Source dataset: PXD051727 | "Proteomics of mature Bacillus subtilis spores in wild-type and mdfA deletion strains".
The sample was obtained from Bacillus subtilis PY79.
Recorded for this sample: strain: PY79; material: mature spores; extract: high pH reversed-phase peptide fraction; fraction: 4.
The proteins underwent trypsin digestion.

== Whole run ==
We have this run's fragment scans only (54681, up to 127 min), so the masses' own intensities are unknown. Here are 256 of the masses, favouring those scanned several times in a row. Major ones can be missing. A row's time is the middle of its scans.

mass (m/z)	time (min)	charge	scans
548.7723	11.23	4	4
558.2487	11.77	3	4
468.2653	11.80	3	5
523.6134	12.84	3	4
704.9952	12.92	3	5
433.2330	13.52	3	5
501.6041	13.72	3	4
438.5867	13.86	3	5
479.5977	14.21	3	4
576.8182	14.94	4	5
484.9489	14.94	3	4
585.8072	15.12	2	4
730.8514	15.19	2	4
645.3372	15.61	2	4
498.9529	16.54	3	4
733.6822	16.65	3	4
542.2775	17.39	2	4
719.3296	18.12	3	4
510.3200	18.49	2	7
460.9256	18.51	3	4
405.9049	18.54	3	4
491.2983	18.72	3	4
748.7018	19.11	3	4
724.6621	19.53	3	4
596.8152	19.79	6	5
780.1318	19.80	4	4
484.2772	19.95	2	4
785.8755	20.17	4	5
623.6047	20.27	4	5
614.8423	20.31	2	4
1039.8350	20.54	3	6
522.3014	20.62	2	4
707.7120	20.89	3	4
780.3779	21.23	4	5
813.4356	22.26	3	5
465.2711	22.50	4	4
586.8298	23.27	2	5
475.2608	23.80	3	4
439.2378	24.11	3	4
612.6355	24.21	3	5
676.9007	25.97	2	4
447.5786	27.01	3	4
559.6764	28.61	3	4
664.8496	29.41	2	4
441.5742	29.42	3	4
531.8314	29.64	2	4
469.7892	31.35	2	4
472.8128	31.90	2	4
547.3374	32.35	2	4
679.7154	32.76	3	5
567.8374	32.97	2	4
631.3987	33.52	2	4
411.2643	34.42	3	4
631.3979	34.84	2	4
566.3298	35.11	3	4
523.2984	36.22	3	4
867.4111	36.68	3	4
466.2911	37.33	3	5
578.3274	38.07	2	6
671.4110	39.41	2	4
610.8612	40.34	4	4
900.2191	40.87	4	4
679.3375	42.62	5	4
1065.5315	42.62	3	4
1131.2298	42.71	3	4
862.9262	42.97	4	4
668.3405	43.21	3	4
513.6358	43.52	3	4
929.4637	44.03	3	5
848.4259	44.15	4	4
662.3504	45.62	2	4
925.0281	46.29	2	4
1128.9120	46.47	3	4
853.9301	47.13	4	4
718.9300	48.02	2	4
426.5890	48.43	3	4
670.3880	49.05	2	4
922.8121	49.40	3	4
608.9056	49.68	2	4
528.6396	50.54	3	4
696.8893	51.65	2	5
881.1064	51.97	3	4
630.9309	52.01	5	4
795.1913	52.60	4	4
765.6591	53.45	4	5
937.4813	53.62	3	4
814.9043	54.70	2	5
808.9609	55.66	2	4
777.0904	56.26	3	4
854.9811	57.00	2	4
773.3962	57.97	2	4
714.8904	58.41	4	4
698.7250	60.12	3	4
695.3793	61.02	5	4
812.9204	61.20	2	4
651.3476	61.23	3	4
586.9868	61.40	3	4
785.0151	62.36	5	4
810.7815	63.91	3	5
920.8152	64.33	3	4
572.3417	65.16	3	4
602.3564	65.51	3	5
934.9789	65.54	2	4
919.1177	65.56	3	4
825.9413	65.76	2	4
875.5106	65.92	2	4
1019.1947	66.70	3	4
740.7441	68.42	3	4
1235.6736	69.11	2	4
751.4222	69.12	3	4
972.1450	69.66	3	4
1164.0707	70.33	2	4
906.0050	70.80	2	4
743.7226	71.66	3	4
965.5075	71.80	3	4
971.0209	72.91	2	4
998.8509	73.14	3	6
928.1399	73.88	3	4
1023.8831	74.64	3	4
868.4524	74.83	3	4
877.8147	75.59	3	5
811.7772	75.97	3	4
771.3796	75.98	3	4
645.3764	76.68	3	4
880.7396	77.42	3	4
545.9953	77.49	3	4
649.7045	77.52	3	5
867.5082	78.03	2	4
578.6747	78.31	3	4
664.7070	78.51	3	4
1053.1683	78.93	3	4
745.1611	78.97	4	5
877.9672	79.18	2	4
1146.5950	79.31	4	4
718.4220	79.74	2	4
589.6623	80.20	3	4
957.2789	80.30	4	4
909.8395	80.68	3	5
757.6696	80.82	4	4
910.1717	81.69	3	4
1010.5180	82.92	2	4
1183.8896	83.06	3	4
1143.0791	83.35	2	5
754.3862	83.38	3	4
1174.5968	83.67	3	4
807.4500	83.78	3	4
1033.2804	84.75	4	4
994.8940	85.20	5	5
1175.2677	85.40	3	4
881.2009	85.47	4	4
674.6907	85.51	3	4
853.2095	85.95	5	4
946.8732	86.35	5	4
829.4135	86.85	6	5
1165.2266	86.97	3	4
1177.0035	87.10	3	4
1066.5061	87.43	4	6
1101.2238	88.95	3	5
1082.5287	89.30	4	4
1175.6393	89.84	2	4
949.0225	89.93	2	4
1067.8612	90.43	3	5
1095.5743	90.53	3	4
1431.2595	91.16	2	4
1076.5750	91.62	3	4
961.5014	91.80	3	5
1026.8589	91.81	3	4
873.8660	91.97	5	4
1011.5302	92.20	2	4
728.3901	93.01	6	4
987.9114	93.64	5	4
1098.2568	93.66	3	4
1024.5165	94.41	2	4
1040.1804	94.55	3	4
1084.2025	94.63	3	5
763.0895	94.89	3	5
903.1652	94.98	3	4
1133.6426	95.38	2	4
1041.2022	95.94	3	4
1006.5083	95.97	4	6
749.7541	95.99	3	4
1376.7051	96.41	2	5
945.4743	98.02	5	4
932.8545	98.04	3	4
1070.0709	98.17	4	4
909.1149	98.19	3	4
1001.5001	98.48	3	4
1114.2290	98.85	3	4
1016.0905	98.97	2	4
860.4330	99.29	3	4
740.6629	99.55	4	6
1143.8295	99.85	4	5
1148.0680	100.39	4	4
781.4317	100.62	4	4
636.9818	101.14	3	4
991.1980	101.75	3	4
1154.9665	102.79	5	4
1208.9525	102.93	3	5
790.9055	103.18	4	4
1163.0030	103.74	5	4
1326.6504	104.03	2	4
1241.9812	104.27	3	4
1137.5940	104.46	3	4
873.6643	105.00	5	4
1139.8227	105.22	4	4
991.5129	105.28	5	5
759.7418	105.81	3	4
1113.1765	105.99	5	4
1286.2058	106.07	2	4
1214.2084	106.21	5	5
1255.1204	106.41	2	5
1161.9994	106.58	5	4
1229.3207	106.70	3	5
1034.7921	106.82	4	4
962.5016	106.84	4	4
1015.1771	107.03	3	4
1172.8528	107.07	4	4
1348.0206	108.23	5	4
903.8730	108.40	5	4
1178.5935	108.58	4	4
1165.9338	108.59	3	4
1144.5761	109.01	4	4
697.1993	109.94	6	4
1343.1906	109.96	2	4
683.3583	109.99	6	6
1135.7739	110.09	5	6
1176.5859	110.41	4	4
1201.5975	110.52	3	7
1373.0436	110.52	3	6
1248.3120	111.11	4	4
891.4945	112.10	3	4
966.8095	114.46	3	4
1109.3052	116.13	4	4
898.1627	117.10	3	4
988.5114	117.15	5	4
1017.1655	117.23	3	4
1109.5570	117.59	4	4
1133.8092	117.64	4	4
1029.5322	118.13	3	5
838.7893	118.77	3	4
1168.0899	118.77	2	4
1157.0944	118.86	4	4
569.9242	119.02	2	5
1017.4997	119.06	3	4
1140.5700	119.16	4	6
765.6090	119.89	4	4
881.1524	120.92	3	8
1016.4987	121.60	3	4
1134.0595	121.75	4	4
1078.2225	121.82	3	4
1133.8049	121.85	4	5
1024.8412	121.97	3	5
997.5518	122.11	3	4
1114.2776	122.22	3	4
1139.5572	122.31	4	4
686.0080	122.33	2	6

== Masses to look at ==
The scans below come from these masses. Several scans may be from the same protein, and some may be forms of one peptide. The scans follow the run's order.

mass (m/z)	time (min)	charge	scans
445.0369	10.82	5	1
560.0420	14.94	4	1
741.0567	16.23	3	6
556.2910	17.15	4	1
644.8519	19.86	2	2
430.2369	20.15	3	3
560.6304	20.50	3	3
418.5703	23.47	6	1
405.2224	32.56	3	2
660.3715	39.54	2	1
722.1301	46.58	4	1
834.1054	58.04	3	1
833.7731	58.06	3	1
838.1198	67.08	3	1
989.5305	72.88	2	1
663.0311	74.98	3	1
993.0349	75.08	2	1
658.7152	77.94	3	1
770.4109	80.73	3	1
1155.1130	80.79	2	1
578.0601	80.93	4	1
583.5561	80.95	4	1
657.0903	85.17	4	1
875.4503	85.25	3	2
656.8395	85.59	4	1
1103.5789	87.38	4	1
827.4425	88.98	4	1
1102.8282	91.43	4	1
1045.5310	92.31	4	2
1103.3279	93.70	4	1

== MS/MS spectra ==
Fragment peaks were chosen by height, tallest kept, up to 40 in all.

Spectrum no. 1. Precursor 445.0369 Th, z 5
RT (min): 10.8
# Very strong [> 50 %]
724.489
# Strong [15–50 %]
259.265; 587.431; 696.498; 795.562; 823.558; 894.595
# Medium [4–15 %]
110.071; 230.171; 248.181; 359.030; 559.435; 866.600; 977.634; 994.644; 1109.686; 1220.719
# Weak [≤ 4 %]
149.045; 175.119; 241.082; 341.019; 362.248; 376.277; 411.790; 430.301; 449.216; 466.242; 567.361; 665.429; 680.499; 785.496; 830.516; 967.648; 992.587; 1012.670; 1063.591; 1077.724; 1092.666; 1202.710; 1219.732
Potential peptides:
1. [TMT6plex]-K[TMT6plex]HVATNQEGGQM[Oxidation]QYR [near certain, 99%]
Peak labels: 110.071 [immonium H], 175.119 [y1], 230.171 [whole tag], 449.216 [y3-NH3], 466.242 [y3], 559.435 [a1], 587.431 [b1], 696.498 [a2], 724.489 [b2], 795.562 [a3], 823.558 [b3], 866.600 [a4], 894.595 [b4], 977.634 [b5-H2O], 1092.666 [b6-NH3], 1109.686 [b6], 1219.732 [b7-H2O], 1220.719 [b7-NH3]

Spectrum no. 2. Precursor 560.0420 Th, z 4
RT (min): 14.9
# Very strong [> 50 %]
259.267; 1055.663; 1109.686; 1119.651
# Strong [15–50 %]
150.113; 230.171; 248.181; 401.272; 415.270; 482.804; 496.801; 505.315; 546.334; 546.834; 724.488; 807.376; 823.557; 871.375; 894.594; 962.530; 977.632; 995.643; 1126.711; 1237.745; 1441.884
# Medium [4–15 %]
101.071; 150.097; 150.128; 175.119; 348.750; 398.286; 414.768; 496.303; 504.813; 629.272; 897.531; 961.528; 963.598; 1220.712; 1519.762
Against scan 1, this peptide measures about 15.99 Da heavier. Shared peaks include scan 1's b2, b3, b4, b6 and y1.
Potential peptides:
1. [TMT6plex]-K[TMT6plex]HVATNQEGGQM[Dioxidation]QYR [very likely, 85%]
Peak labels: 101.071 [immonium Q], 175.119 [y1], 230.171 [whole tag], 546.834 [b6-NH3++], 629.272 [y4], 724.488 [b2], 823.557 [b3], 871.375 [y7], 894.594 [b4], 977.632 [b5-H2O], 995.643 [b5], 1109.686 [b6], 1220.712 [b7-NH3], 1237.745 [b7]

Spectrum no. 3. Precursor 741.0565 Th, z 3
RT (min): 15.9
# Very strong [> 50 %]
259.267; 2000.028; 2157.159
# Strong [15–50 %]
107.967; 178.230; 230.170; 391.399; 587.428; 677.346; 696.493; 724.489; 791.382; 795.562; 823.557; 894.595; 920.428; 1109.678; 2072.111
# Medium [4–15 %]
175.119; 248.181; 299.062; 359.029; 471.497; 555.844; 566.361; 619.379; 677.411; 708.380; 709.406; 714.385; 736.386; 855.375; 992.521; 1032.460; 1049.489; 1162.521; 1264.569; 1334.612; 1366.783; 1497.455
The same neutral mass as scan 1, in a different charge state, but 5 min later. Shared peaks include scan 1's b1, b2, b3, b4, b6 and y1.
Potential peptides:
1. [TMT6plex]-K[TMT6plex]HVATNQEGGQM[Oxidation]QYR [near certain, 99%]
Peak labels: 175.119 [y1], 230.170 [whole tag], 587.428 [b1], 619.379 [b7++], 696.493 [a2], 724.489 [b2], 791.382 [y7-CH4SO], 795.562 [a3], 823.557 [b3], 855.375 [y7], 894.595 [b4], 920.428 [y8-CH4SO], 1109.678 [b6], 1162.521 [y10-CH4SO], 1334.612 [y12-CH4SO], 1366.783 [b8]

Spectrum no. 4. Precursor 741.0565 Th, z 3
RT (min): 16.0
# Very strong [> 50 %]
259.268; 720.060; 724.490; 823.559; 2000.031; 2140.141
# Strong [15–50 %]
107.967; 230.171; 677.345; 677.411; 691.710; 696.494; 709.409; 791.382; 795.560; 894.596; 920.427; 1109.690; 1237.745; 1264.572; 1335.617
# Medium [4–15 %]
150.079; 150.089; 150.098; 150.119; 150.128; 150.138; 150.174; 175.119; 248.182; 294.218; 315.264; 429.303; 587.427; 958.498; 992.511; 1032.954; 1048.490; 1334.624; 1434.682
Same precursor as scan 3 and at about the same time. The peaks in common include scan 3's b1, b2, b3, b4, b6 and y1.
Potential peptides:
1. [TMT6plex]-K[TMT6plex]HVATNQEGGQM[Oxidation]QYR [near certain, 99%]
Peak labels: 175.119 [y1], 230.171 [whole tag], 294.218 [b1++], 587.427 [b1], 696.494 [a2], 724.490 [b2], 791.382 [y7-CH4SO], 795.560 [a3], 823.559 [b3], 894.596 [b4], 920.427 [y8-CH4SO], 1048.490 [y9-CH4SO], 1109.690 [b6], 1237.745 [b7]

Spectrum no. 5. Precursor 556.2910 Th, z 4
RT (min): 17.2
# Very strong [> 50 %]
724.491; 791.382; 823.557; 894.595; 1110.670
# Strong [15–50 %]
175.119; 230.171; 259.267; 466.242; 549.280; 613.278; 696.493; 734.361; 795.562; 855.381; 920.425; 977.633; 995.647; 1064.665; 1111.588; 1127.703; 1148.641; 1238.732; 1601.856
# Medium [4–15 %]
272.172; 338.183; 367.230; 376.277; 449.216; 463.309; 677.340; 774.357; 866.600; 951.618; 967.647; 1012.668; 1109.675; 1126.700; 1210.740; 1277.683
Relative to scan 1, the neutral mass is about 0.99 Da heavier. Shared peaks include that scan's b2, b3, b4, y1 and y3. Shifted by that mass: scan 1's b6 to 1110.670.
Potential peptides:
1. [TMT6plex]-K[TMT6plex]HVATN[Deamidated]QEGGQM[Oxidation]QYR [likely, 80%]
2. [TMT6plex]-K[TMT6plex]HVATNQ[Deamidated]EGGQM[Oxidation]QYR [long shot, 10%]
3. [TMT6plex]-K[TMT6plex]HVATNQEGGQM[Oxidation]QYR with an M+1 precursor [long shot, 5%]
Peak labels (first sequence): 175.119 [y1], 230.171 [whole tag], 338.183 [y2], 449.216 [y3-NH3], 466.242 [y3], 549.280 [y4-CH4SO], 613.278 [y4], 677.340 [y5-CH4SO], 696.493 [a2], 724.491 [b2], 734.361 [y6-CH4SO], 791.382 [y7-CH4SO], 795.562 [a3], 823.557 [b3], 855.381 [y7], 866.600 [a4], 894.595 [b4], 920.425 [y8-CH4SO], 967.647 [a5], 977.633 [b5-H2O], 995.647 [b5], 1110.670 [b6], 1210.740 [a7], 1238.732 [b7]

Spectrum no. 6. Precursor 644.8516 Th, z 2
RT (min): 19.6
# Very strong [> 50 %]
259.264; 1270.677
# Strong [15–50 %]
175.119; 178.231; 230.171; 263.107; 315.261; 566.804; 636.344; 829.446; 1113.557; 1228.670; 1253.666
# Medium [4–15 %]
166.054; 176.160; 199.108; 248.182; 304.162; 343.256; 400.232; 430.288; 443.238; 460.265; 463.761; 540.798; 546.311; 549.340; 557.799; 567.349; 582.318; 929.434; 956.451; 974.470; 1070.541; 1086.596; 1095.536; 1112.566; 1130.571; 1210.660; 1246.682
Potential peptides:
1. [TMT6plex]-ISHFDRER [near certain, 99%]
Peak labels: 175.119 [y1], 230.171 [whole tag], 304.162 [y2], 315.261 [a1], 343.256 [b1], 430.288 [b2], 443.238 [y3-NH3], 460.265 [y3], 549.340 [b3-H2O], 557.799 [b7++], 567.349 [b3], 636.344 [parent-NH3++], 829.446 [b5], 929.434 [y7-NH3]

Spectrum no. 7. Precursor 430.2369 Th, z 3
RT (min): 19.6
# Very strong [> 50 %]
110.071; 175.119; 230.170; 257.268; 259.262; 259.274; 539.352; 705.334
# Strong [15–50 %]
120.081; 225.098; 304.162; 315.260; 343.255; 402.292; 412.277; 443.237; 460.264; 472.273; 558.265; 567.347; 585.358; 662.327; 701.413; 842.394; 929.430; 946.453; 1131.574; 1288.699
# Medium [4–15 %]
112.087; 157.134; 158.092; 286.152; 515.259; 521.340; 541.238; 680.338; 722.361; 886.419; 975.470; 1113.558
The same neutral mass as scan 6, at another charge and at about the same time. Recurring here: scan 6's b1, b3, y1, y2 and y3.
Potential peptides:
1. [TMT6plex]-ISHFDRER [near certain, 99%]
Peak labels: 110.071 [immonium H], 112.087 [immonium R-NH3], 120.081 [immonium F], 158.092 [y1-NH3], 175.119 [y1], 225.098 [int(SH)], 230.170 [whole tag], 286.152 [y2-H2O], 304.162 [y2], 315.260 [a1], 343.255 [b1], 402.292 [a2], 412.277 [b2-H2O], 443.237 [y3-NH3], 460.264 [y3], 539.352 [a3], 558.265 [y4-NH3], 567.347 [b3], 705.334 [y5-NH3], 722.361 [y5], 842.394 [y6-NH3], 929.430 [y7-NH3], 946.453 [y7], 1288.699 [parent]

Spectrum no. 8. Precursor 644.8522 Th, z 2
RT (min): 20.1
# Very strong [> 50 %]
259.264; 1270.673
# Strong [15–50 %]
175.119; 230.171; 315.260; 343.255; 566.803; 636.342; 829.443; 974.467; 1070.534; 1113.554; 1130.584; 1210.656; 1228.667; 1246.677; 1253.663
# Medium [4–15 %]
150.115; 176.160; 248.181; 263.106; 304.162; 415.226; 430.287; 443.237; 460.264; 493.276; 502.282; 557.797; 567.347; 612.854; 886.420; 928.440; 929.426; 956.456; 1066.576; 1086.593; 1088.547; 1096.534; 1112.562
The same neutral mass as scan 7, at another charge and at about the same time. The peaks in common include that scan's b1, b3, y1, y2 and y3.
Potential peptides:
1. [TMT6plex]-ISHFDRER [near certain, 99%]
Peak labels: 175.119 [y1], 230.171 [whole tag], 304.162 [y2], 315.260 [a1], 343.255 [b1], 415.226 [b5++], 430.287 [b2], 443.237 [y3-NH3], 460.264 [y3], 493.276 [b6++], 557.797 [b7++], 567.347 [b3], 636.342 [parent-NH3++], 829.443 [b5], 928.440 [y7-H2O], 929.426 [y7-NH3]

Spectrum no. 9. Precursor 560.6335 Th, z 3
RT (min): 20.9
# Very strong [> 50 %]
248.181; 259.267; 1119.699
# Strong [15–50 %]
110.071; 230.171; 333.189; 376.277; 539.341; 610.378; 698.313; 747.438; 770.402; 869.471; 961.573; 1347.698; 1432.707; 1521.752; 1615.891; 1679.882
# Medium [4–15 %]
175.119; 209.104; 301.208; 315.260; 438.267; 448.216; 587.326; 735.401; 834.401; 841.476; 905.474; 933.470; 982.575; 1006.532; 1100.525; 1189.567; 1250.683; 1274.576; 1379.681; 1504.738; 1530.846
Potential peptides:
1. [TMT6plex]-QM[Oxidation]QGSGVHAYK[TMT6plex] [near certain, 99%]
Peak labels: 110.071 [immonium H], 230.171 [whole tag], 376.277 [y1], 539.341 [y2], 610.378 [y3], 747.438 [y4], 770.402 [b6-CH4SO], 834.401 [b6], 869.471 [b7-CH4SO], 905.474 [a7], 933.470 [b7], 1006.532 [b8-CH4SO]

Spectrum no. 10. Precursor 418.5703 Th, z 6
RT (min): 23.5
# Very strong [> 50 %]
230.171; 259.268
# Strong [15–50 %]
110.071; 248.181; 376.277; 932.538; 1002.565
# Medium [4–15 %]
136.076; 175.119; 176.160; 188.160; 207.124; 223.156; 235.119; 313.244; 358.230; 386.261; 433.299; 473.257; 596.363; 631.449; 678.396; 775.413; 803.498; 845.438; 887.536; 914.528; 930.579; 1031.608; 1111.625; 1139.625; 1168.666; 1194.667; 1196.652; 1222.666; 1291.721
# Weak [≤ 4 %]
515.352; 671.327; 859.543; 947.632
Potential peptides:
1. [TMT6plex]-QDGK[TMT6plex]DHTPHVEGDVK[TMT6plex]R with an M+1 precursor [near certain, 99%]
Peak labels: 110.071 [immonium H], 175.119 [y1], 207.124 [int(PH-CO)], 230.171 [whole tag], 235.119 [int(PH)], 358.230 [b1], 473.257 [b2], 515.352 [y2-NH3], 631.449 [y3], 803.498 [y5], 859.543 [a4], 887.536 [b4], 914.528 [y6-H2O], 932.538 [y6], 1002.565 [b5], 1031.608 [y7], 1111.625 [a6], 1139.625 [b6], 1168.666 [y8], 1222.666 [b7-H2O]

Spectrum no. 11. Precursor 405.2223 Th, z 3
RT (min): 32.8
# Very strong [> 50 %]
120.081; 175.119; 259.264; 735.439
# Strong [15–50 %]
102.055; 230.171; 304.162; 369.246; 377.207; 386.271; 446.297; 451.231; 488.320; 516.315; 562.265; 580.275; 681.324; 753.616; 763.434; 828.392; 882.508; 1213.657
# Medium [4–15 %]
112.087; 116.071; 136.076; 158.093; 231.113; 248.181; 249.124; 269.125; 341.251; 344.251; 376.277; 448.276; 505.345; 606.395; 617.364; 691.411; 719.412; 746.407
Potential peptides:
1. [TMT6plex]-RFTEFER [near certain, 99%]
Peak labels: 102.055 [immonium E], 112.087 [immonium R-NH3], 120.081 [immonium F], 158.093 [y1-NH3], 175.119 [y1], 230.171 [whole tag], 231.113 [int(FT-H2O)], 249.124 [int(FT)], 304.162 [y2], 386.271 [b1], 451.231 [y3], 505.345 [a2], 516.315 [b2-NH3], 562.265 [y4-H2O], 580.275 [y4], 606.395 [a3], 617.364 [b3-NH3], 681.324 [y5], 735.439 [a4], 746.407 [b4-NH3], 763.434 [b4], 828.392 [y6], 1213.657 [parent]

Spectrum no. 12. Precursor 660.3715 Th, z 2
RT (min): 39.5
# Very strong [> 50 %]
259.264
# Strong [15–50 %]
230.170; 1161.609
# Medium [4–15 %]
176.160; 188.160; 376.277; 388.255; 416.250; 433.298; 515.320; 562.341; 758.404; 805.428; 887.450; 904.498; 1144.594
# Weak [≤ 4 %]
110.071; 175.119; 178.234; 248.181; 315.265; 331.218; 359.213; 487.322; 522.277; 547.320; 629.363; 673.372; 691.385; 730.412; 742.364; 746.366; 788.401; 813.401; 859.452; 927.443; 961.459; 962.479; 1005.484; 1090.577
Potential peptides:
1. [TMT6plex]-WVNEEGK[TMT6plex] [near certain, 99%]
Peak labels: 230.170 [whole tag], 376.277 [y1], 388.255 [a1], 416.250 [b1], 433.298 [y2], 487.322 [a2], 515.320 [b2], 562.341 [y3], 629.363 [b3], 673.372 [y4-H2O], 691.385 [y4], 730.412 [a4], 758.404 [b4], 788.401 [y5-NH3], 805.428 [y5], 859.452 [a5], 887.450 [b5], 904.498 [y6], 927.443 [b6-NH3]

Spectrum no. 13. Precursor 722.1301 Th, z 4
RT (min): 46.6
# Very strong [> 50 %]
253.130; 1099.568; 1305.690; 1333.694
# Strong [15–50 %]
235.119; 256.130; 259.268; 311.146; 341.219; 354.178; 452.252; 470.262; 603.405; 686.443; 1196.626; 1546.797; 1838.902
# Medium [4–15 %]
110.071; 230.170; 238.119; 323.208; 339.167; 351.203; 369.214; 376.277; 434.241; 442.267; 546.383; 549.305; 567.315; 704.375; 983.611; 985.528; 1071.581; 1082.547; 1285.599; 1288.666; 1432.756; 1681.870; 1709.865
Potential peptides:
1. [TMT6plex]-VDRAEGQNPHVNYEPSIM[Oxidation]GGLK[TMT6plex] [near certain, 99%]
Peak labels: 110.071 [immonium H], 230.170 [whole tag], 376.277 [y1], 546.383 [y3], 603.405 [y4], 686.443 [y5-CH4SO], 983.611 [y8-CH4SO], 985.528 [b7], 1071.581 [a8], 1082.547 [b8-NH3], 1099.568 [b8], 1196.626 [b9], 1305.690 [a10], 1333.694 [b10], 1432.756 [b11], 1546.797 [b12], 1681.870 [a13], 1709.865 [b13], 1838.902 [b14]

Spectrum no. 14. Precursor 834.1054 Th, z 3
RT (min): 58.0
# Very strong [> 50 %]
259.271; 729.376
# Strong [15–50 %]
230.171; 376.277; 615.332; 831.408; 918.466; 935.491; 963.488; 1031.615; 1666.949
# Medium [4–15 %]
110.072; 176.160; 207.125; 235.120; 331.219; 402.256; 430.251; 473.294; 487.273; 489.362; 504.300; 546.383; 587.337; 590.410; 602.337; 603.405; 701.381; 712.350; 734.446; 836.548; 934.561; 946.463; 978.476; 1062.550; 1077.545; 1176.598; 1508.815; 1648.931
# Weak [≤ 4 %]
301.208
Potential peptides:
1. [TMT6plex]-AEGQNPHVNYEPSIMGGLK[TMT6plex] with an M+1 precursor [near certain, 98%]
Peak labels: 110.072 [immonium H], 207.125 [int(PH-CO)], 230.171 [whole tag], 235.120 [int(PH)], 301.208 [b1], 376.277 [y1], 402.256 [a2], 430.251 [b2], 487.273 [b3], 489.362 [y2], 546.383 [y3], 587.337 [a4], 603.405 [y4], 615.332 [b4], 701.381 [a5], 712.350 [b5-NH3], 729.376 [b5], 734.446 [y5], 934.561 [y7], 935.491 [a7], 946.463 [b7-NH3], 963.488 [b7], 1031.615 [y8], 1062.550 [b8], 1176.598 [b9]

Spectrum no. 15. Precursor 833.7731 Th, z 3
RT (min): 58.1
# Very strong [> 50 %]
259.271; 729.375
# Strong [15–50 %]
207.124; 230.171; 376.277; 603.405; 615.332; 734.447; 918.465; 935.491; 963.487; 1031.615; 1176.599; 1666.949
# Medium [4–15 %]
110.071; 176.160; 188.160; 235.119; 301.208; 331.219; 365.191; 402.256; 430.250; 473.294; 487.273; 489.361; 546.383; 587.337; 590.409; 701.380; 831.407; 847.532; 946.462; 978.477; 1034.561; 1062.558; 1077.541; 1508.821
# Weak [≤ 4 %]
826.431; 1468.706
Relative to scan 13, the neutral mass is about 386.19 Da lighter. Shared peaks include scan 13's y1, y3 and y4.
Potential peptides:
1. [TMT6plex]-AEGQNPHVNYEPSIMGGLK[TMT6plex] [near certain, 99%]
Peak labels: 110.071 [immonium H], 207.124 [int(PH-CO)], 230.171 [whole tag], 235.119 [int(PH)], 301.208 [b1], 376.277 [y1], 402.256 [a2], 430.250 [b2], 487.273 [b3], 489.361 [y2], 546.383 [y3], 587.337 [a4], 603.405 [y4], 615.332 [b4], 701.380 [a5], 729.375 [b5], 734.447 [y5], 826.431 [b6], 847.532 [y6], 935.491 [a7], 946.462 [b7-NH3], 963.487 [b7], 1031.615 [y8], 1034.561 [a8], 1062.558 [b8], 1176.599 [b9], 1468.706 [b11]

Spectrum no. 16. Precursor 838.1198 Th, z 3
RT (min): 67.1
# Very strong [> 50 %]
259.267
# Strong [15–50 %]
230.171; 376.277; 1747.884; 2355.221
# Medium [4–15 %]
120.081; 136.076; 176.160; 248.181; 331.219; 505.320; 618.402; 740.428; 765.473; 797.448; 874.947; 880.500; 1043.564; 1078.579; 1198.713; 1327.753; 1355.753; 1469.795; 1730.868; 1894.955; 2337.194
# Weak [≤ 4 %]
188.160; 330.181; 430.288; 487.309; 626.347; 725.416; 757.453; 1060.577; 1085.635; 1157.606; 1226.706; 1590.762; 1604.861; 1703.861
Potential peptides:
1. [TMT6plex]-TVGNRGPTTLENYDFLEK[TMT6plex] [near certain, 99%]
Peak labels: 120.081 [immonium F], 136.076 [immonium Y], 230.171 [whole tag], 331.219 [b1], 376.277 [y1], 430.288 [b2], 487.309 [b3], 505.320 [y2], 618.402 [y3], 740.428 [b5-NH3], 757.453 [b5], 765.473 [y4], 797.448 [b6-NH3], 880.500 [y5], 1043.564 [y6], 1157.606 [y7], 1198.713 [a10], 1226.706 [b10], 1327.753 [a11], 1355.753 [b11], 1469.795 [b12], 1730.868 [b14-NH3], 1747.884 [b14], 1894.955 [b15]

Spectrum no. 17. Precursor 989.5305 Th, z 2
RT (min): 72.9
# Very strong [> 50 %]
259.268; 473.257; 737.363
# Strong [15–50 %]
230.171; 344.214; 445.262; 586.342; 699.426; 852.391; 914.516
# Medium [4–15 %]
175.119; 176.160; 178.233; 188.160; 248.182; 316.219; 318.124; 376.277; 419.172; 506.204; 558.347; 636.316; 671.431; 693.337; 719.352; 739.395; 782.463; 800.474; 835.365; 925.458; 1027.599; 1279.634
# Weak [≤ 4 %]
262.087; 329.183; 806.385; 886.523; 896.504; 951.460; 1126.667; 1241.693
Potential peptides:
1. [TMT6plex]-NELITNLVN[Deamidated]TLSTC[Carbamidomethyl]R [near certain, 99%]
Peak labels: 175.119 [y1], 230.171 [whole tag], 262.087 [int(TC[Carbamidomethyl])], 316.219 [a1], 318.124 [y2-NH3], 329.183 [int(ITN)], 344.214 [b1], 419.172 [y3-NH3], 445.262 [a2], 473.257 [b2], 506.204 [y4-NH3], 558.347 [a3], 586.342 [b3], 636.316 [y5], 671.431 [a4], 699.426 [b4], 719.352 [y6-H2O], 737.363 [y6], 782.463 [b5-H2O], 800.474 [b5], 835.365 [y7-NH3], 852.391 [y7], 886.523 [a6], 896.504 [b6-H2O], 914.516 [b6], 951.460 [y8], 1027.599 [b7], 1126.667 [b8], 1241.693 [b9], 1279.634 [y11]

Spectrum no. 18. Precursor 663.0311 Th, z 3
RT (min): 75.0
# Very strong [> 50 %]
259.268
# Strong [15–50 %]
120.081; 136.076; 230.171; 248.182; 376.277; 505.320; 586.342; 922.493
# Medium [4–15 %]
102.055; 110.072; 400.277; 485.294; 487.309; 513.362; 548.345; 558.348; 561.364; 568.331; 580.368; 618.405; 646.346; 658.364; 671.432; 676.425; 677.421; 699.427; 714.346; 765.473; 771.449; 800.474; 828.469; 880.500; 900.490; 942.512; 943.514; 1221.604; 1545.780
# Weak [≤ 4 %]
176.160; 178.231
Potential peptides:
1. [TMT6plex]-GPTTLENYDFLEK[TMT6plex] with an M+2 precursor [near certain, 99%]
Peak labels: 102.055 [immonium E], 120.081 [immonium F], 136.076 [immonium Y], 230.171 [whole tag], 376.277 [y1], 485.294 [b3], 487.309 [y2-H2O], 505.320 [y2], 558.348 [a4], 568.331 [b4-H2O], 586.342 [b4], 618.405 [y3], 671.432 [a5], 699.427 [b5], 765.473 [y4], 800.474 [a6], 828.469 [b6], 880.500 [y5], 942.512 [b7], 943.514 [b7 isotope]

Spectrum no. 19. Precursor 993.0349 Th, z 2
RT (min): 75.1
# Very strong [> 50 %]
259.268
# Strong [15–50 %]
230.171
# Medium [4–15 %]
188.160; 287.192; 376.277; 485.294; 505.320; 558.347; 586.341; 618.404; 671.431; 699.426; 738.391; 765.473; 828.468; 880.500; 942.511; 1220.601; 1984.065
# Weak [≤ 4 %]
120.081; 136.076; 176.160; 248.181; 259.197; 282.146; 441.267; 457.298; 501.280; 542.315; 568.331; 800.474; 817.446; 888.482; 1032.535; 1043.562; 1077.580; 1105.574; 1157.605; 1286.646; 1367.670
Relative to scan 16, the neutral mass is about 527.28 Da lighter. Shared peaks include that scan's y1, y2, y3, y4, y5, y6 and y7. Shifted by that mass: scan 16's b10 to 699.426 (b5 here), b11 to 828.468 (b6 here), b12 to 942.511 (b7 here), b14 to 1220.601 (b9 here), b15 to 1367.670 (b10 here).
Potential peptides:
1. [TMT6plex]-GPTTLENYDFLEK[TMT6plex] [near certain, 99%]
Peak labels: 120.081 [immonium F], 136.076 [immonium Y], 230.171 [whole tag], 259.197 [a1], 287.192 [b1], 376.277 [y1], 457.298 [a3], 485.294 [b3], 505.320 [y2], 558.347 [a4], 568.331 [b4-H2O], 586.341 [b4], 618.404 [y3], 671.431 [a5], 699.426 [b5], 765.473 [y4], 800.474 [a6], 828.468 [b6], 880.500 [y5], 942.511 [b7], 1043.562 [y6], 1077.580 [a8], 1105.574 [b8], 1157.605 [y7], 1220.601 [b9], 1286.646 [y8], 1367.670 [b10]

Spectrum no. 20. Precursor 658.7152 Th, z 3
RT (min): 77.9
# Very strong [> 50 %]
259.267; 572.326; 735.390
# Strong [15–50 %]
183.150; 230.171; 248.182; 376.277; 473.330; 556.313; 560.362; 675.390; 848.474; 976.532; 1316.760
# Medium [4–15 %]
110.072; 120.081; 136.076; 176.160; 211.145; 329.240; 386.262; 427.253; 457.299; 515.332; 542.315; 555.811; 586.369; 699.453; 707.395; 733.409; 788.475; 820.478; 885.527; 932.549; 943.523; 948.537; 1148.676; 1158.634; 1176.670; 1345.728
Potential peptides:
1. [TMT6plex]-VGAN[Deamidated]YLQLPIN[Deamidated]SPK[TMT6plex] [near certain, 99%]
Peak labels: 136.076 [immonium Y], 183.150 [int(LP-CO)], 211.145 [int(LP)], 230.171 [whole tag], 329.240 [b1], 376.277 [y1], 386.262 [b2], 457.299 [b3], 473.330 [y2], 560.362 [y3], 572.326 [b4], 675.390 [y4], 707.395 [a5], 735.390 [b5], 788.475 [y5], 820.478 [a6], 848.474 [b6], 885.527 [y6], 948.537 [a7], 976.532 [b7]

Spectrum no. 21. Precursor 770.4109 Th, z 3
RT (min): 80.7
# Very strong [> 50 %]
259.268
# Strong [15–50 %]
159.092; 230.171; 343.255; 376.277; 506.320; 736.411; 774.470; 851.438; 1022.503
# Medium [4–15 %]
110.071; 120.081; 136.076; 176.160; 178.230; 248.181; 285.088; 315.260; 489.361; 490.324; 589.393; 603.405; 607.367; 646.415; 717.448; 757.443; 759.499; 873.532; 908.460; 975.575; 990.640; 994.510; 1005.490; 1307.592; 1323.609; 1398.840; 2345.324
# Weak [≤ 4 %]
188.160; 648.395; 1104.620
Potential peptides:
1. [TMT6plex]-LYTEDGNWDLVGNNLK[TMT6plex] [near certain, 99%]
Peak labels: 136.076 [immonium Y], 159.092 [immonium W], 230.171 [whole tag], 315.260 [a1], 343.255 [b1], 376.277 [y1], 489.361 [y2], 506.320 [b2], 603.405 [y3], 607.367 [b3], 717.448 [y4], 736.411 [b4], 757.443 [y5-NH3], 774.470 [y5], 851.438 [b5], 873.532 [y6], 908.460 [b6], 994.510 [a7], 1022.503 [b7], 1323.609 [b9]

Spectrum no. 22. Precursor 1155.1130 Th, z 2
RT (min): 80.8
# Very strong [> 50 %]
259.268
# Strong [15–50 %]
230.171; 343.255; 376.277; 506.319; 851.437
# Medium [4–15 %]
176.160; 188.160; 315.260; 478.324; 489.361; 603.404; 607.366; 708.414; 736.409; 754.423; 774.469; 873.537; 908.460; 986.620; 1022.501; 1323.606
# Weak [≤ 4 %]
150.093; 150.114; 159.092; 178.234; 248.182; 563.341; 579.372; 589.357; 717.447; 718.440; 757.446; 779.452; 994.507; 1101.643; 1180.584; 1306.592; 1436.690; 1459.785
Same neutral mass as scan 21, in a different charge state and at about the same time. The peaks in common include that scan's b7, b9, y1, y2, y3, y4, y5 and y6.
Potential peptides:
1. [TMT6plex]-LYTEDGNWDLVGNNLK[TMT6plex] [near certain, 99%]
Peak labels: 159.092 [immonium W], 230.171 [whole tag], 315.260 [a1], 343.255 [b1], 376.277 [y1], 478.324 [a2], 489.361 [y2], 506.319 [b2], 579.372 [a3], 589.357 [b3-H2O], 603.404 [y3], 607.366 [b3], 708.414 [a4], 717.447 [y4], 736.409 [b4], 757.446 [y5-NH3], 774.469 [y5], 851.437 [b5], 873.537 [y6], 908.460 [b6], 986.620 [y7], 994.507 [a7], 1022.501 [b7], 1101.643 [y8], 1306.592 [b9-NH3], 1323.606 [b9], 1436.690 [b10]

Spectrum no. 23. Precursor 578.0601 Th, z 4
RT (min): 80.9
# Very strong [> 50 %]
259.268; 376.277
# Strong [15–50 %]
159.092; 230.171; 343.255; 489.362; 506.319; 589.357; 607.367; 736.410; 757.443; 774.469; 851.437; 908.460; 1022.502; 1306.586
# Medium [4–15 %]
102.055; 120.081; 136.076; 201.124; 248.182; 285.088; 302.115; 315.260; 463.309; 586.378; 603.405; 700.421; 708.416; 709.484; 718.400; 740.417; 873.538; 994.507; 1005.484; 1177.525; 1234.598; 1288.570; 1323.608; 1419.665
The same neutral mass as scan 22, at another charge and at about the same time. The peaks in common include scan 22's b6, b7, b9, y1, y2, y3, y5 and y6.
Potential peptides:
1. [TMT6plex]-LYTEDGNWDLVGNNLK[TMT6plex] [near certain, 99%]
Peak labels: 102.055 [immonium E], 136.076 [immonium Y], 159.092 [immonium W], 230.171 [whole tag], 302.115 [int(WD)], 315.260 [a1], 343.255 [b1], 376.277 [y1], 489.362 [y2], 506.319 [b2], 586.378 [y3-NH3], 589.357 [b3-H2O], 603.405 [y3], 607.367 [b3], 700.421 [y4-NH3], 708.416 [a4], 718.400 [b4-H2O], 736.410 [b4], 757.443 [y5-NH3], 774.469 [y5], 851.437 [b5], 873.538 [y6], 908.460 [b6], 994.507 [a7], 1005.484 [b7-NH3], 1022.502 [b7], 1306.586 [b9-NH3], 1323.608 [b9], 1419.665 [b10-NH3]

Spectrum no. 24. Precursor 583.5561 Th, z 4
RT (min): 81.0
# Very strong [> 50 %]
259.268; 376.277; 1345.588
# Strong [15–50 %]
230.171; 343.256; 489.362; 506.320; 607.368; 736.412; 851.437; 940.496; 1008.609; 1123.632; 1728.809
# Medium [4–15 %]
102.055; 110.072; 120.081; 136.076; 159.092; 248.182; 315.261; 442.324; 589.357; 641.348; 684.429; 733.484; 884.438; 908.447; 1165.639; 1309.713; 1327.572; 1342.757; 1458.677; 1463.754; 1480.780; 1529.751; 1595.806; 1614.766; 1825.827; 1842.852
Compared with scan 22, this peptide measures about 21.98 Da heavier. Shared peaks include scan 22's b1, b2, b3, b4, b5, y1 and y2. Shifted by that mass: that scan's b9 to 1345.588, b10 to 1458.677, y8 to 1123.632.
Potential peptides:
1. [TMT6plex]-LYTEDGNWDLVGNNLK[TMT6plex] plus a sodium ion in place of a proton (+21.982 Da), site not determined [very likely, 90%]
Peak labels: 102.055 [immonium E], 136.076 [immonium Y], 159.092 [immonium W], 230.171 [whole tag], 315.261 [a1], 343.256 [b1], 376.277 [y1], 489.362 [y2], 506.320 [b2], 589.357 [b3-H2O], 607.368 [b3], 736.412 [b4], 851.437 [b5], 1123.632 [y8], 1309.713 [y9], 1327.572 [b9-H2O], 1345.588 [b9], 1458.677 [b10], 1463.754 [y11-NH3], 1480.780 [y11], 1595.806 [y12], 1614.766 [b12], 1728.809 [b13], 1825.827 [b14-NH3], 1842.852 [b14]

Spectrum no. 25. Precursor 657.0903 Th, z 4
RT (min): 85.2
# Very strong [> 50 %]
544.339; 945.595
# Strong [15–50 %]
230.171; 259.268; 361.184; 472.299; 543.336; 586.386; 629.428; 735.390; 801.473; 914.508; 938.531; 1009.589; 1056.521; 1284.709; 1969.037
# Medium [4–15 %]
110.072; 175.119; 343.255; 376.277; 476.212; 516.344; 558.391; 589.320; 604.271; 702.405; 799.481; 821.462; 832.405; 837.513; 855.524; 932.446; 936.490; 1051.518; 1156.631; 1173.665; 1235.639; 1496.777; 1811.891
Potential peptides:
1. [TMT6plex]-FPDLVHAFQPDPVTNIQDGER with an M+1 precursor [near certain, 99%]
Peak labels: 110.072 [immonium H], 175.119 [y1], 230.171 [whole tag], 361.184 [y3], 476.212 [y4], 589.320 [b3], 604.271 [y5], 702.405 [b4], 801.473 [b5], 932.446 [y8], 938.531 [b6], 1156.631 [b8], 1284.709 [b9], 1496.777 [b11]

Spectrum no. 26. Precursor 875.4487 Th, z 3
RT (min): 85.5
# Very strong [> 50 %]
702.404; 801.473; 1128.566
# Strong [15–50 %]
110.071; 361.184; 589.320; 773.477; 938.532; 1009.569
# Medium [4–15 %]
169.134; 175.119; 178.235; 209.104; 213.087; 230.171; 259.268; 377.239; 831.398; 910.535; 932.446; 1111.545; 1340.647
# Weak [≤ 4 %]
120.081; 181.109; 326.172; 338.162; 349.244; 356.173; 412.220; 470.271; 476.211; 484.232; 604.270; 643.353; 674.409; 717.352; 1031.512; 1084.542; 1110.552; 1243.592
Potential peptides:
1. [TMT6plex]-FPDLVHAFQPDPVTNIQDGER [near certain, 99%]
Peak labels: 110.071 [immonium H], 120.081 [immonium F], 175.119 [y1], 181.109 [int(HA-CO)], 209.104 [int(HA)], 213.087 [int(PD)], 230.171 [whole tag], 326.172 [int(PDL)], 349.244 [a1], 356.173 [int(HAF)], 361.184 [y3], 377.239 [b1], 412.220 [int(PVTN)], 476.211 [y4], 484.232 [int(HAFQ)], 589.320 [b3], 604.270 [y5], 674.409 [a4], 702.404 [b4], 717.352 [y6], 773.477 [a5], 801.473 [b5], 831.398 [y7], 910.535 [a6], 932.446 [y8], 938.532 [b6], 1009.569 [b7], 1031.512 [y9], 1110.552 [y10-H2O], 1111.545 [y10-NH3], 1128.566 [y10], 1243.592 [y11], 1340.647 [y12]

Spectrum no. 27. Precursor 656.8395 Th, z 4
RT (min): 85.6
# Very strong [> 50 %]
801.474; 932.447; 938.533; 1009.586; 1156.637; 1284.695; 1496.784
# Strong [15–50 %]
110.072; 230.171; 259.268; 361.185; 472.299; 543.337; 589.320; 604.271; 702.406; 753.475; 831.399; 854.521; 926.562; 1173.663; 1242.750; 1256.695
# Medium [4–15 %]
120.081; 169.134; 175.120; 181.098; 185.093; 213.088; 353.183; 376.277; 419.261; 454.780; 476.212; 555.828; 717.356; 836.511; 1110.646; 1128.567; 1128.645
Same neutral mass as scan 26, in a different charge state and at about the same time. Recurring here: that scan's y1, y3, y4, y5, y6, y7, y8 and y10.
Potential peptides:
1. [TMT6plex]-FPDLVHAFQPDPVTNIQDGER [near certain, 99%]
Peak labels: 110.072 [immonium H], 120.081 [immonium F], 175.120 [y1], 181.098 [y3++], 185.093 [int(PD-CO)], 213.088 [int(PD)], 230.171 [whole tag], 361.185 [y3], 476.212 [y4], 589.320 [b3], 604.271 [y5], 702.406 [b4], 717.356 [y6], 801.474 [b5], 831.399 [y7], 932.447 [y8], 938.533 [b6], 1128.567 [y10], 1128.645 [a8], 1156.637 [b8], 1256.695 [a9], 1284.695 [b9], 1496.784 [b11]

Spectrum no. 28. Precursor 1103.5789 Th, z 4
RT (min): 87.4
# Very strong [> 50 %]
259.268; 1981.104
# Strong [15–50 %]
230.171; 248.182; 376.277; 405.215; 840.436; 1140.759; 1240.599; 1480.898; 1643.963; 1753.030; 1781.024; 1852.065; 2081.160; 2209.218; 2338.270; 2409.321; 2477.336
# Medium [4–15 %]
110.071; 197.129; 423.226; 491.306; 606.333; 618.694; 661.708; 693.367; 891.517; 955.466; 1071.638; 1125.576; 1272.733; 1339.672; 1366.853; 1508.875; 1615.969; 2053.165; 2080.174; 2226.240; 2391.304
Potential peptides:
1. [TMT6plex]-LVLNK[TMT6plex]NPENYHAEVEQASFGTGVLVDGLDFSDDK[TMT6plex] with an M+3 precursor [very likely, 90%]
2. [TMT6plex]-LVLNK[TMT6plex]NPENYHAEVEQ[Deamidated]ASFGTGVLVDGLDFSDDK[TMT6plex] with an M+2 precursor [long shot, 5%]
Deamidation and a 13C precursor both add about 1 Da.
Peak labels (first sequence): 110.071 [immonium H], 230.171 [whole tag], 376.277 [y1], 491.306 [y2], 606.333 [y3], 693.367 [y4], 840.436 [y5], 955.466 [y6], 1125.576 [y8], 1140.759 [b6], 1240.599 [y9], 1339.672 [y10], 1366.853 [b8], 1480.898 [b9], 1615.969 [a10], 1643.963 [b10], 1753.030 [a11], 1781.024 [b11], 1852.065 [b12], 1981.104 [b13], 2080.174 [b14], 2081.160 [b14 isotope], 2209.218 [b15], 2391.304 [b17-NH3], 2477.336 [b18-H2O]

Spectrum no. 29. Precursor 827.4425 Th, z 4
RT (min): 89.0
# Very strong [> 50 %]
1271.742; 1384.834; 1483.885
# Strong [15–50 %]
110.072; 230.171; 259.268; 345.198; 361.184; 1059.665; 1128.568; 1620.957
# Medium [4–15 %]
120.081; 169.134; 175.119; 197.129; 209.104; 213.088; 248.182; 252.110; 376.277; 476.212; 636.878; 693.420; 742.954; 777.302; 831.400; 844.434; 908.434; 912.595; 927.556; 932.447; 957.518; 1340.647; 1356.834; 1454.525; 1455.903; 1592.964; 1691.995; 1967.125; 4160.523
Relative to scan 27, the neutral mass is about 682.41 Da heavier. Shared peaks include scan 27's y1, y3, y4, y7, y8 and y10. Shifted by that mass: that scan's b3 to 1271.742 (b7 here), b4 to 1384.834 (b8 here), b5 to 1483.885 (b9 here), b6 to 1620.957 (b10 here), b9 to 1967.125 (b13 here).
Potential peptides:
1. [TMT6plex]-DPLK[TMT6plex]FPDLVHAFQPDPVTNIQDGER [near certain, 99%]
Peak labels: 110.072 [immonium H], 120.081 [immonium F], 169.134 [int(PV-CO)], 175.119 [y1], 197.129 [int(PV)], 209.104 [int(HA)], 213.088 [int(PD)], 230.171 [whole tag], 345.198 [b1], 361.184 [y3], 476.212 [y4], 831.400 [y7], 912.595 [b4], 927.556 [int(PLK[TMT6plex]FPD)], 932.447 [y8], 1059.665 [b5], 1128.568 [y10], 1271.742 [b7], 1340.647 [y12], 1356.834 [a8], 1384.834 [b8], 1455.903 [a9], 1483.885 [b9], 1592.964 [a10], 1620.957 [b10], 1691.995 [b11], 1967.125 [b13]

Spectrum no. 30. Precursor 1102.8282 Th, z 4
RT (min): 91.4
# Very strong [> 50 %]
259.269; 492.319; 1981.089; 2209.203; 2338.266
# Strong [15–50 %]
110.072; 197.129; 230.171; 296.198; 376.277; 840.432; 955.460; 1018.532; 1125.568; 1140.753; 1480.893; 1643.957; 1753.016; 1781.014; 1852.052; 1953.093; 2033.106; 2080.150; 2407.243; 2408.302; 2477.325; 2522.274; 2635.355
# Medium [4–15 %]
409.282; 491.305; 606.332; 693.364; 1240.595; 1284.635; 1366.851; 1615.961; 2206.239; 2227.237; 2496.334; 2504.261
Potential peptides:
1. [TMT6plex]-LVLNK[TMT6plex]NPENYHAEVEQASFGTGVLVDGLDFSDDK[TMT6plex] [near certain, 99%]
Peak labels: 110.072 [immonium H], 230.171 [whole tag], 376.277 [y1], 491.305 [y2], 606.332 [y3], 693.364 [y4], 840.432 [y5], 955.460 [y6], 1125.568 [y8], 1140.753 [b6], 1240.595 [y9], 1366.851 [b8], 1480.893 [b9], 1615.961 [a10], 1643.957 [b10], 1753.016 [a11], 1781.014 [b11], 1852.052 [b12], 1953.093 [a13], 1981.089 [b13], 2080.150 [b14], 2209.203 [b15], 2408.302 [b17], 2477.325 [b18-H2O]

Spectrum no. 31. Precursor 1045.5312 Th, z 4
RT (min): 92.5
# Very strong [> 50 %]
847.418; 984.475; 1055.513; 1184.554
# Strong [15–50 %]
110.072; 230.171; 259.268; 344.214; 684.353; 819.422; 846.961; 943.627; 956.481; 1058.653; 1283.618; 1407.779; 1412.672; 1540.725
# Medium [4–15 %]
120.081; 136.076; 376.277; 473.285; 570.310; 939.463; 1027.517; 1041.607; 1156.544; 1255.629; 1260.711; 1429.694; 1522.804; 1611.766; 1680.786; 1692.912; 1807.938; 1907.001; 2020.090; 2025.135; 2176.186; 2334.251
Potential peptides:
1. [TMT6plex]-NPENYHAEVEQASFGTGVLVDGLDFSDDK[TMT6plex]LLQGR [near certain, 99%]
Peak labels: 110.072 [immonium H], 120.081 [immonium F], 136.076 [immonium Y], 230.171 [whole tag], 344.214 [b1], 473.285 [y4], 570.310 [b3], 684.353 [b4], 819.422 [a5], 846.961 [y13++], 847.418 [b5], 943.627 [y6], 956.481 [a6], 984.475 [b6], 1027.517 [a7], 1055.513 [b7], 1058.653 [y7], 1184.554 [b8], 1255.629 [a9], 1260.711 [y9], 1283.618 [b9], 1407.779 [y10], 1412.672 [b10], 1522.804 [y11], 1540.725 [b11], 1611.766 [b12], 1680.786 [b13-H2O], 1692.912 [y13], 1807.938 [y14], 1907.001 [y15], 2020.090 [y16], 2176.186 [y18], 2334.251 [y20]

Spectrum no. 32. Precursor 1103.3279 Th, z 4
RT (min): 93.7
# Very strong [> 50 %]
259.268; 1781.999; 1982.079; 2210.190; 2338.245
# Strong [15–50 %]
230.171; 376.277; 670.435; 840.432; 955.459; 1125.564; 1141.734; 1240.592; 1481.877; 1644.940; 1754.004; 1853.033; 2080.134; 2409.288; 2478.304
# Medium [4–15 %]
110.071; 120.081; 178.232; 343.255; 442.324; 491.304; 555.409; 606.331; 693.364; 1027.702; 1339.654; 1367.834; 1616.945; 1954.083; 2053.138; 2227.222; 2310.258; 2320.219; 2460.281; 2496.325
Potential peptides:
1. [TMT6plex]-LVLN[Deamidated]K[TMT6plex]NPENYHAEVEQASFGTGVLVDGLDFSDDK[TMT6plex] with an M+1 precursor [very likely, 90%]
Peak labels: 110.071 [immonium H], 120.081 [immonium F], 230.171 [whole tag], 343.255 [b1], 376.277 [y1], 442.324 [b2], 491.304 [y2], 555.409 [b3], 606.331 [y3], 670.435 [b4], 693.364 [y4], 840.432 [y5], 955.459 [y6], 1027.702 [b5], 1125.564 [y8], 1141.734 [b6], 1240.592 [y9], 1339.654 [y10], 1367.834 [b8], 1481.877 [b9], 1616.945 [a10], 1644.940 [b10], 1754.004 [a11], 1781.999 [b11], 1853.033 [b12], 1954.083 [a13], 1982.079 [b13], 2210.190 [b15], 2310.258 [a16], 2320.219 [b16-H2O], 2338.245 [b16], 2409.288 [b17], 2478.304 [b18-H2O], 2496.325 [b18]

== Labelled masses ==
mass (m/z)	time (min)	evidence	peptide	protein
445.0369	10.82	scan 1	[TMT6plex]-K[TMT6plex]HVATNQEGGQM[Oxidation]QYR	katX
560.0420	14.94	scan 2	[TMT6plex]-K[TMT6plex]HVATNQEGGQM[Dioxidation]QYR	katX
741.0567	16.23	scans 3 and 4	[TMT6plex]-K[TMT6plex]HVATNQEGGQM[Oxidation]QYR	katX
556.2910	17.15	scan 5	[TMT6plex]-K[TMT6plex]HVATN[Deamidated]QEGGQM[Oxidation]QYR (modification uncertain)	katX
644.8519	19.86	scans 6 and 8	[TMT6plex]-ISHFDRER	katX
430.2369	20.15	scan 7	[TMT6plex]-ISHFDRER	katX
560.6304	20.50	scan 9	[TMT6plex]-QM[Oxidation]QGSGVHAYK[TMT6plex]	katX
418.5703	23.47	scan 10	[TMT6plex]-QDGK[TMT6plex]DHTPHVEGDVK[TMT6plex]R with an M+1 precursor	katX
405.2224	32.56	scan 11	[TMT6plex]-RFTEFER	katX
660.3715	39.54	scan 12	[TMT6plex]-WVNEEGK[TMT6plex]	katX
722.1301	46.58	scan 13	[TMT6plex]-VDRAEGQNPHVNYEPSIM[Oxidation]GGLK[TMT6plex]	katX
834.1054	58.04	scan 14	[TMT6plex]-AEGQNPHVNYEPSIMGGLK[TMT6plex] with an M+1 precursor	katX
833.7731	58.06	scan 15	[TMT6plex]-AEGQNPHVNYEPSIMGGLK[TMT6plex]	katX
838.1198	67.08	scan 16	[TMT6plex]-TVGNRGPTTLENYDFLEK[TMT6plex]	katX
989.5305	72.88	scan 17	[TMT6plex]-NELITNLVN[Deamidated]TLSTC[Carbamidomethyl]R	katX
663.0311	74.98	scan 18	[TMT6plex]-GPTTLENYDFLEK[TMT6plex] with an M+2 precursor	katX
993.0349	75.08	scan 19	[TMT6plex]-GPTTLENYDFLEK[TMT6plex]	katX
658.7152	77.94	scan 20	[TMT6plex]-VGAN[Deamidated]YLQLPIN[Deamidated]SPK[TMT6plex]	katX
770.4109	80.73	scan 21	[TMT6plex]-LYTEDGNWDLVGNNLK[TMT6plex]	katX
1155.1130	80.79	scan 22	[TMT6plex]-LYTEDGNWDLVGNNLK[TMT6plex]	katX
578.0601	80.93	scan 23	[TMT6plex]-LYTEDGNWDLVGNNLK[TMT6plex]	katX
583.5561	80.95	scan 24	[TMT6plex]-LYTEDGNWDLVGNNLK[TMT6plex] with a sodium ion in place of a proton (+21.982 Da); the site is not settled	katX
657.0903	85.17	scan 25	[TMT6plex]-FPDLVHAFQPDPVTNIQDGER with an M+1 precursor	katX
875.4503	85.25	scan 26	[TMT6plex]-FPDLVHAFQPDPVTNIQDGER	katX
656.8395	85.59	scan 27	[TMT6plex]-FPDLVHAFQPDPVTNIQDGER	katX
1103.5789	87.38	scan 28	[TMT6plex]-LVLNK[TMT6plex]NPENYHAEVEQASFGTGVLVDGLDFSDDK[TMT6plex] with an M+3 precursor	katX
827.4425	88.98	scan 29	[TMT6plex]-DPLK[TMT6plex]FPDLVHAFQPDPVTNIQDGER	katX
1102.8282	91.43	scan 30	[TMT6plex]-LVLNK[TMT6plex]NPENYHAEVEQASFGTGVLVDGLDFSDDK[TMT6plex]	katX
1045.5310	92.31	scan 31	[TMT6plex]-NPENYHAEVEQASFGTGVLVDGLDFSDDK[TMT6plex]LLQGR	katX
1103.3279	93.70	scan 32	[TMT6plex]-LVLN[Deamidated]K[TMT6plex]NPENYHAEVEQASFGTGVLVDGLDFSDDK[TMT6plex] with an M+1 precursor	katX

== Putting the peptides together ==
- Scans 1, 2, 3, 4, 5, 6, 7, 8, 9, 10, 11, 12, 13, 14, 15, 16, 17, 18, 19, 20, 21, 22, 23, 24, 25, 26, 27, 28, 29, 30, 31 and 32: 17 peptides of Catalase X (katX, P94377). These scans cover residues 51-76, 149-164, 170-194, 224-241, 329-367, 379-429, 433-448 and 466-487 of its 547 residues.